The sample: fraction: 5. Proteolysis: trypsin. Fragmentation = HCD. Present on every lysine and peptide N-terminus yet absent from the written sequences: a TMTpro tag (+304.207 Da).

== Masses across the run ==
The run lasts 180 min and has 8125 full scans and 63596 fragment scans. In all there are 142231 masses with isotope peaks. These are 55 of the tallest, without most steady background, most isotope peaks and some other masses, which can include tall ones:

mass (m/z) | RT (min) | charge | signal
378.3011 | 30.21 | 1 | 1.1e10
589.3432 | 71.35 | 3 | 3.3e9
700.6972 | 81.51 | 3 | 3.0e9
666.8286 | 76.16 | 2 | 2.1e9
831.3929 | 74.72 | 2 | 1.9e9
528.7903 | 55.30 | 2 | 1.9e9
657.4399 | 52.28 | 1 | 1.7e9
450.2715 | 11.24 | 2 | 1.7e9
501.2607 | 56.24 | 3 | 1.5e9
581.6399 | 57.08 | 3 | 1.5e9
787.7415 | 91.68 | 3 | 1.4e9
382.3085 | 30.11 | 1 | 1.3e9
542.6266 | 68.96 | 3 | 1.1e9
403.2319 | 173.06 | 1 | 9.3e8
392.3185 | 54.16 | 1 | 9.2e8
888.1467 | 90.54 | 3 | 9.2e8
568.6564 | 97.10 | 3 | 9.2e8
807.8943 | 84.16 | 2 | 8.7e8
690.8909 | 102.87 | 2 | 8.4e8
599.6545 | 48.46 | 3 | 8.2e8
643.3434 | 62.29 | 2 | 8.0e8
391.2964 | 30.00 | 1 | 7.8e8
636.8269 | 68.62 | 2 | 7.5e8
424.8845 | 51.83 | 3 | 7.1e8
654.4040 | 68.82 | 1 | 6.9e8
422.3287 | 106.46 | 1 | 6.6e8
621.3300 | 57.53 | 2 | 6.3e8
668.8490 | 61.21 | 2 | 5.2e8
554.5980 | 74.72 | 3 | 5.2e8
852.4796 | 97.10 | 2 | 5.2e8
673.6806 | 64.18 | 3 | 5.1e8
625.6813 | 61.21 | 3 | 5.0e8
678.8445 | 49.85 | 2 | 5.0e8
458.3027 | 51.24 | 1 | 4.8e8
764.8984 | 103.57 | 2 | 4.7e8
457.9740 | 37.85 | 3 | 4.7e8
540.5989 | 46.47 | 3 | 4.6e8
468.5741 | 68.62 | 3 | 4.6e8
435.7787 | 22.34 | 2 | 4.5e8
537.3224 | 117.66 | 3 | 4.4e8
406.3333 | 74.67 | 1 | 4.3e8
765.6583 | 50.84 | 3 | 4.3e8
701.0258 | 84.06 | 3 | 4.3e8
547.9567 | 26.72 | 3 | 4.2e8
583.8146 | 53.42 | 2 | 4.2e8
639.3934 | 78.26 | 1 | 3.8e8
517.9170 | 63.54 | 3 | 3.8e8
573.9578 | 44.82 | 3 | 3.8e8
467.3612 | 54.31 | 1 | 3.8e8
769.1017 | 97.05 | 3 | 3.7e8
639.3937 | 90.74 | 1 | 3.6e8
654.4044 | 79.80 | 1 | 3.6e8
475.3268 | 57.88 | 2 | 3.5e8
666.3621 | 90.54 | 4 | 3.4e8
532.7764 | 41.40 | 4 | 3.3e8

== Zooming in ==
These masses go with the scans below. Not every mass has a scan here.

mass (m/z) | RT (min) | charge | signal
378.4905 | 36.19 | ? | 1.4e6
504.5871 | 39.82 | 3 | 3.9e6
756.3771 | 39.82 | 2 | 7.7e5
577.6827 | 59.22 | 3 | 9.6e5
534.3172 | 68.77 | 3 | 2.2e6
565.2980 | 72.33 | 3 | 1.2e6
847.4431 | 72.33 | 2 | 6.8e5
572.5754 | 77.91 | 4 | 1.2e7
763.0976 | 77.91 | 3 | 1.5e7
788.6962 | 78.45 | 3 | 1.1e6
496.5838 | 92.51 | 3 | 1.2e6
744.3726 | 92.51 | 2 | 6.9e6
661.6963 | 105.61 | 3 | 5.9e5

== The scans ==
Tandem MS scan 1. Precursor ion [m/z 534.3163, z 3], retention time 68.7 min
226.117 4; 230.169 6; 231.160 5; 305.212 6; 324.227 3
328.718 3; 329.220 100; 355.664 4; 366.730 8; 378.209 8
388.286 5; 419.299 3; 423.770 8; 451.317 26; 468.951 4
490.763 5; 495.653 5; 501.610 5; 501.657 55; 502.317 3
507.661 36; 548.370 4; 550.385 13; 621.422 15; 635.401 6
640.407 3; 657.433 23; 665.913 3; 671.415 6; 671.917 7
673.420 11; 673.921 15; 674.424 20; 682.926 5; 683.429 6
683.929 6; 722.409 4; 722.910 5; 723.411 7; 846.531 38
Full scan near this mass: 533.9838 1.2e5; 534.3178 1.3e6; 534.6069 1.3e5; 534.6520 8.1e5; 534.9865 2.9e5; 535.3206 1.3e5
Explained peaks: 451.32 [y1] | 550.39 [y2] | 621.42 [y3] | 846.53 [y5] | 423.77 [y5^2] | 231.16 [b1^2] | 378.21 [b3^2] | 490.76 [b5^2] | 366.73 [y4-NH3^2] | 657.43 [b3-H3PO4] | 329.22 [b3-H3PO4^2] | 501.66 [precursor-H3PO4^3] | 226.12 [PQ internal] | 305.21 [intact tag]
Proposed sequence: RLT[+79.9663]PQAVK (confidence 98%)

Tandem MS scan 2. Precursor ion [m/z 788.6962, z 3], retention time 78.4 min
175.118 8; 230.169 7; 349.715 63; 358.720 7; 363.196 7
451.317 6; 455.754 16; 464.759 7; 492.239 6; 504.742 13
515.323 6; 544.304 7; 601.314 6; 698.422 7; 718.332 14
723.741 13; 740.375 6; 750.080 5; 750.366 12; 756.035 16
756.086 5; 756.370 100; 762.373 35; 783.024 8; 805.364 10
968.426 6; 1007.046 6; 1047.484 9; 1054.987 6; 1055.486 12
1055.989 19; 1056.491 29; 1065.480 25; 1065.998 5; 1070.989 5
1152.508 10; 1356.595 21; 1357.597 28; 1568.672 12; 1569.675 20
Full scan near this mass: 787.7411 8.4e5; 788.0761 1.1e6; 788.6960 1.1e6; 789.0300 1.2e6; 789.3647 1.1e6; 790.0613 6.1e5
Explained peaks: 175.12 [y1] | 363.20 [y3] | 492.24 [y4] | 718.33 [y6] | 805.36 [y7] | 968.43 [y8] | 1065.48 [y9] | 1152.51 [y10] | 1356.60 [y12] | 1568.67 [y14] | 504.74 [b6^2] | 515.32 [b2-NH3] | 698.42 [b4-H3PO4] | 349.72 [b4-H3PO4^2] | 455.75 [b6-H3PO4^2] | 1047.48 [b7-H2O] | 601.31 [b9-H3PO4^2] | 756.04 [precursor-H3PO4^3] | 783.02 [precursor-NH3^3] | 1357.60 [y12 M+1] | 1569.68 [y14 M+1]
Proposed sequence: RAPS[+79.9663]PDGFSPYSPEETSR (confidence 99%)

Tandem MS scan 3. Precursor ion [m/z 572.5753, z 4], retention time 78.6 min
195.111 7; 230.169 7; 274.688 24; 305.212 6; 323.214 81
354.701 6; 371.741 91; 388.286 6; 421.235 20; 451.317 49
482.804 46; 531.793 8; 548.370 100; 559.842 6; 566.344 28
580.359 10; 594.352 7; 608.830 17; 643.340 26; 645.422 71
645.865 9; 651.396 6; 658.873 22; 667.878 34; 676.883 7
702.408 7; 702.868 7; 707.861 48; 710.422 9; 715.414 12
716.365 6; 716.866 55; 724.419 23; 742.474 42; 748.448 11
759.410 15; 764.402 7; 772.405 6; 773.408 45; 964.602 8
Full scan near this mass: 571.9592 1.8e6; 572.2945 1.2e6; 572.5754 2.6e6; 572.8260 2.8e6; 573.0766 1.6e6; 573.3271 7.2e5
Explained peaks: 451.32 [y1] | 548.37 [y2] | 274.69 [y2^2] | 645.42 [y3] | 323.21 [y3^2] | 742.47 [y4] | 371.74 [y4^2] | 531.79 [b4^2] | 608.83 [b6^2] | 716.87 [b8^2] | 773.41 [b9^2] | 964.60 [b4-H3PO4] | 482.80 [b4-H3PO4^2] | 559.84 [b6-H3PO4^2] | 643.34 [b7-H2O^2] | 667.88 [b8-H3PO4^2] | 707.86 [b8-H2O^2] | 724.42 [b9-H3PO4^2] | 764.40 [b9-H2O^2] | 195.11 [PP internal] | 305.21 [intact tag]
Proposed sequence: KGTS[+79.9663]PGSELPPPK (confidence 85%) or KGT[+79.9663]SPGSELPPPK (confidence 10%)
The site of the modification is ambiguous.

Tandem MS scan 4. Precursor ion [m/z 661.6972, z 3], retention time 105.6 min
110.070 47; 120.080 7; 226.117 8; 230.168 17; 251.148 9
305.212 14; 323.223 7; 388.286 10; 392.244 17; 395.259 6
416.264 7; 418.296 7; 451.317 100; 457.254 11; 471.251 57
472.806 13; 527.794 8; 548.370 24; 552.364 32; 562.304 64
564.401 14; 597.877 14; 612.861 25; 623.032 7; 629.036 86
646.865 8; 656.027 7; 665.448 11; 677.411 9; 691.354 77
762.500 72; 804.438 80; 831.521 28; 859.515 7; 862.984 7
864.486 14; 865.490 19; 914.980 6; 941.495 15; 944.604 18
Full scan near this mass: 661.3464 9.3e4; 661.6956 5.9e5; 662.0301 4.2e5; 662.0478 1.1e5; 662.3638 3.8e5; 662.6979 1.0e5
Explained peaks: 451.32 [y1] | 552.36 [y2] | 665.45 [y3] | 762.50 [y4] | 646.87 [y8^2] | 392.24 [b1] | 691.35 [b4] | 804.44 [b5] | 941.50 [b6] | 471.25 [b6^2] | 527.79 [b7^2] | 831.52 [y5-H3PO4] | 416.26 [y5-H3PO4^2] | 944.60 [y6-H3PO4] | 472.81 [y6-H3PO4^2] | 597.88 [y8-H3PO4^2] | 562.30 [b8-H3PO4^2] | 629.04 [precursor-H3PO4^3] | 251.15 [LH internal] | 110.07 [Imm-H] | 305.21 [intact tag]
Proposed sequence: SPSDLHIS[+79.9663]PLTK (confidence 99%)

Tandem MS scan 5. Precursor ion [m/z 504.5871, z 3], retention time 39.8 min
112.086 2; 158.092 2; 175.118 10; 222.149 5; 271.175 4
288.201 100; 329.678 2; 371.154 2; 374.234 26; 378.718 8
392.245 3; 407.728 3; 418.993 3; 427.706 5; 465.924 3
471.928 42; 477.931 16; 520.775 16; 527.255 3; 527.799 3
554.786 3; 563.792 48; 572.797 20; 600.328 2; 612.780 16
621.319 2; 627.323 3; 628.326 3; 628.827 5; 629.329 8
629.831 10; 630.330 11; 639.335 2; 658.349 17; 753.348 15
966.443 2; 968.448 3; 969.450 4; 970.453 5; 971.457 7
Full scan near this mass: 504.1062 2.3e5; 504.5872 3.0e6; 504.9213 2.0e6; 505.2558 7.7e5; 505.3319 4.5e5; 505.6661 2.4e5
Explained peaks: 175.12 [y1] | 288.20 [y2] | 658.35 [y6] | 329.68 [y6^2] | 407.73 [y7^2] | 520.78 [y9^2] | 427.71 [b4^2] | 612.78 [b8^2] | 158.09 [y1-NH3] | 271.18 [y2-NH3] | 600.33 [b3-H3PO4] | 378.72 [b4-H3PO4^2] | 563.79 [b8-H3PO4^2] | 471.93 [precursor-H3PO4^3] | 371.15 [PTGD internal] | 112.09 [Imm-R-NH3]
Proposed sequence: S[+79.9663]PERPTGDLR (confidence 98%)

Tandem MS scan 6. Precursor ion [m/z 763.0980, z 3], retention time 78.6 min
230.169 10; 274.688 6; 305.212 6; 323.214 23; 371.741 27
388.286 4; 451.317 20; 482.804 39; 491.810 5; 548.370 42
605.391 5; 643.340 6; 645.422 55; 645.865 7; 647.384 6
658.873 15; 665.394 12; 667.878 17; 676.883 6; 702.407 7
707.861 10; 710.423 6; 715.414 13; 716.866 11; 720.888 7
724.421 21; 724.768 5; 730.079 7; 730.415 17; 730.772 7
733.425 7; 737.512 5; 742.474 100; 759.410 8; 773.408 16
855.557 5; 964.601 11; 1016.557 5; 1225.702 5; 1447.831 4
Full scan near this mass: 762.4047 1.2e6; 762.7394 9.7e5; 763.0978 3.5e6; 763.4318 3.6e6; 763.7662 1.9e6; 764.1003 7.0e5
Same neutral mass as scan 3, in a different charge state and at about the same time. The peaks in common include that scan's b9^2, y1, y2, y2^2, y3, y3^2, y4 and y4^2.
Explained peaks: 451.32 [y1] | 548.37 [y2] | 274.69 [y2^2] | 645.42 [y3] | 323.21 [y3^2] | 742.47 [y4] | 371.74 [y4^2] | 855.56 [y5] | 1225.70 [y9] | 737.51 [b1] | 716.87 [b8^2] | 773.41 [b9^2] | 964.60 [b4-H3PO4] | 482.80 [b4-H3PO4^2] | 643.34 [b7-H2O^2] | 667.88 [b8-H3PO4^2] | 707.86 [b8-H2O^2] | 1447.83 [b9-H3PO4] | 724.42 [b9-H3PO4^2] | 305.21 [intact tag]
Proposed sequence: KGTS[+79.9663]PGSELPPPK (confidence 90%) or KGT[+79.9663]SPGSELPPPK (confidence 5%)
The site of the modification is ambiguous.

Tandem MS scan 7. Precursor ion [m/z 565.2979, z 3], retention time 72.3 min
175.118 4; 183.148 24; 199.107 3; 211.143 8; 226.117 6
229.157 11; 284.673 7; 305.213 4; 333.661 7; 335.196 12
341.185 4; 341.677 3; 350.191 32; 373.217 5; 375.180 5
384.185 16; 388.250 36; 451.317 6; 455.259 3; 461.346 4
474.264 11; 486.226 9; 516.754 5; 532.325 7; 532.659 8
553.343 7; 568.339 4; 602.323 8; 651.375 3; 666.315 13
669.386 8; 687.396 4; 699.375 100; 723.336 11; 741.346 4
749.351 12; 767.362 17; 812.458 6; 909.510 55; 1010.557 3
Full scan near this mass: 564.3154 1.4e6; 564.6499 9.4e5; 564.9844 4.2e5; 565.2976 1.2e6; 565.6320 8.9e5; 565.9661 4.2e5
Explained peaks: 175.12 [y1] | 373.22 [y3] | 474.26 [y4] | 602.32 [y5] | 699.38 [y6] | 350.19 [y6^2] | 812.46 [y7] | 909.51 [y8] | 455.26 [y8^2] | 1010.56 [y9] | 486.23 [b1] | 341.19 [y6-H2O^2] | 341.68 [y6-NH3^2] | 666.32 [b3-H2O] | 687.40 [b4-H3PO4] | 767.36 [b4-H2O] | 183.15 [PL-CO internal] | 199.11 [PT internal] | 211.14 [PL internal] | 226.12 [PQ internal] | 305.21 [intact tag]
Proposed sequence: T[+79.9663]PTTPLPQTPTR (confidence 99%)

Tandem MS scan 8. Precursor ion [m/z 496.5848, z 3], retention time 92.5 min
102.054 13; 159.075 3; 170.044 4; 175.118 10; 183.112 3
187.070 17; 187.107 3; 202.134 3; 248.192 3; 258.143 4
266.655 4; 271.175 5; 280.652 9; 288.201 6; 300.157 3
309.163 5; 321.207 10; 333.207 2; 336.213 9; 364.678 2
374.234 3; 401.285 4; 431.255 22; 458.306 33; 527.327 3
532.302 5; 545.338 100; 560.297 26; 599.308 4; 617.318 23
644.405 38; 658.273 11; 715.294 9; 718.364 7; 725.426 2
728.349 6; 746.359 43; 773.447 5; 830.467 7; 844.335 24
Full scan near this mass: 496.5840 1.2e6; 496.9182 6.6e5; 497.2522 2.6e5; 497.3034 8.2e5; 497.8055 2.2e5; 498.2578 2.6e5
Explained peaks: 175.12 [y1] | 288.20 [y2] | 401.29 [y3] | 458.31 [y4] | 545.34 [y5] | 644.41 [y6] | 773.45 [y7] | 830.47 [y8] | 658.27 [b3] | 715.29 [b4] | 844.34 [b5] | 271.18 [y2-NH3] | 527.33 [y5-H2O] | 431.26 [b2-H3PO4] | 560.30 [b3-H3PO4] | 617.32 [b4-H3PO4] | 746.36 [b5-H3PO4] | 159.08 [GE-CO internal] | 187.07 [GE internal] | 187.11 [VS internal] | 258.14 [SGL internal] | 102.05 [Imm-E]
Proposed sequence: S[+79.9663]GEGEVSGLLR (confidence 98%)

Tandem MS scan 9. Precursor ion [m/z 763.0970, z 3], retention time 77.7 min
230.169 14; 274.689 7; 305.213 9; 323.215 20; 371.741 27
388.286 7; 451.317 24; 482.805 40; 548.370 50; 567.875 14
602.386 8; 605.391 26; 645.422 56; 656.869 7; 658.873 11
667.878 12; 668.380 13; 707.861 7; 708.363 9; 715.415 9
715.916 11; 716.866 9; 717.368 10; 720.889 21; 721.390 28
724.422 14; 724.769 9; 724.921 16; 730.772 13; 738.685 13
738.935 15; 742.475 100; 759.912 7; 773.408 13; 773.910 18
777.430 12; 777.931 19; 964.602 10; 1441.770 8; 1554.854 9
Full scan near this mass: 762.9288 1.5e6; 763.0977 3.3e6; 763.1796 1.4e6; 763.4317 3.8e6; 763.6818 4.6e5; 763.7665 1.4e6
Same neutral mass as scan 3, in a different charge state. Shared peaks include that scan's b9^2, y1, y2, y2^2, y3, y3^2, y4 and y4^2.
Explained peaks: 451.32 [y1] | 548.37 [y2] | 274.69 [y2^2] | 645.42 [y3] | 323.22 [y3^2] | 742.48 [y4] | 371.74 [y4^2] | 716.87 [b8^2] | 773.41 [b9^2] | 964.60 [b4-H3PO4] | 482.81 [b4-H3PO4^2] | 667.88 [b8-H3PO4^2] | 707.86 [b8-H2O^2] | 724.42 [b9-H3PO4^2] | 305.21 [intact tag] | 668.38 [b8-H3PO4^2 M+1] | 708.36 [b8-H2O^2 M+1] | 717.37 [b8^2 M+1] | 724.92 [b9-H3PO4^2 M+1] | 773.91 [b9^2 M+1]
Proposed sequence: KGTS[+79.9663]PGSELPPPK (confidence 85%) or KGT[+79.9663]SPGSELPPPK (confidence 10%)
The site of the modification is ambiguous.

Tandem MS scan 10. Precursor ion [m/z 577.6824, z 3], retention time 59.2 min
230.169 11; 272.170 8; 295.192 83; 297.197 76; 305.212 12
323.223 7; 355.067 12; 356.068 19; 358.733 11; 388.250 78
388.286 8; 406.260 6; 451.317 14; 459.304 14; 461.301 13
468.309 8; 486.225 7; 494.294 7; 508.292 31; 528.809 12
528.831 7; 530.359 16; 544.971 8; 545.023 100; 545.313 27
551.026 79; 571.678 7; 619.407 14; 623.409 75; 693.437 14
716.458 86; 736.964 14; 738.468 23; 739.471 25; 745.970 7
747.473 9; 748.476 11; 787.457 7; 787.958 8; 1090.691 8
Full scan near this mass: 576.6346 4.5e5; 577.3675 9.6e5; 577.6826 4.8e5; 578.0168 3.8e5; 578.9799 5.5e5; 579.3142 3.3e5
Explained peaks: 451.32 [y1] | 619.41 [y3] | 716.46 [y4] | 358.73 [y4^2] | 623.41 [y6^2] | 486.23 [b1] | 508.29 [b3^2] | 459.30 [b3-H3PO4^2] | 545.02 [precursor-H3PO4^3] | 571.68 [precursor-H2O^3] | 305.21 [intact tag]
Proposed sequence: T[+79.9663]PKPPAK (confidence 50%) or T[+79.9663]PKPAPK (confidence 45%)
Different peptides fit this precursor.

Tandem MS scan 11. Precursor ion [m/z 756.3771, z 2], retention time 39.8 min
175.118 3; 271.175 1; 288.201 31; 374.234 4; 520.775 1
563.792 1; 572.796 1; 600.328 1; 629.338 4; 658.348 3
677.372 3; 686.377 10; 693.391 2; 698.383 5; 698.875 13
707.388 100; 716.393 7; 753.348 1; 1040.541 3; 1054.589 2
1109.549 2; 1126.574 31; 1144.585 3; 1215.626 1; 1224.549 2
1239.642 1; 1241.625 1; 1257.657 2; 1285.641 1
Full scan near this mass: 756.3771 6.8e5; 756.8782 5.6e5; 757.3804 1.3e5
The same neutral mass as scan 5, at another charge and at about the same time. The peaks in common include scan 5's y1, y2, y6 and y9^2.
Explained peaks: 175.12 [y1] | 288.20 [y2] | 658.35 [y6] | 1040.54 [y9] | 520.78 [y9^2] | 1224.55 [b8] | 271.18 [y2-NH3] | 600.33 [b3-H3PO4] | 1126.57 [b8-H3PO4] | 563.79 [b8-H3PO4^2] | 707.39 [precursor-H3PO4^2]
Proposed sequence: S[+79.9663]PERPTGDLR (confidence 99%)

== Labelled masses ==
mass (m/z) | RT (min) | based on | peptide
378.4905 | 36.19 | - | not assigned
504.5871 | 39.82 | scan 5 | S[+79.9663]PERPTGDLR
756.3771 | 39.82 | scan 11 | S[+79.9663]PERPTGDLR
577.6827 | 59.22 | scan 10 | T[+79.9663]PKPPAK (uncertain)
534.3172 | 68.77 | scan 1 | RLT[+79.9663]PQAVK
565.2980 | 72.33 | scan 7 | T[+79.9663]PTTPLPQTPTR
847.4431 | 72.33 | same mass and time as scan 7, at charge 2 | T[+79.9663]PTTPLPQTPTR
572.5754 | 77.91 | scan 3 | KGTS[+79.9663]PGSELPPPK (site uncertain)
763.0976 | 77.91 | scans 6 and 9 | KGTS[+79.9663]PGSELPPPK (site uncertain)
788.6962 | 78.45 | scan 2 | RAPS[+79.9663]PDGFSPYSPEETSR
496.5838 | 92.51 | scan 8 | S[+79.9663]GEGEVSGLLR
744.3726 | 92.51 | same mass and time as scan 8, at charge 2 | S[+79.9663]GEGEVSGLLR
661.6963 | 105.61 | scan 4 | SPSDLHIS[+79.9663]PLTK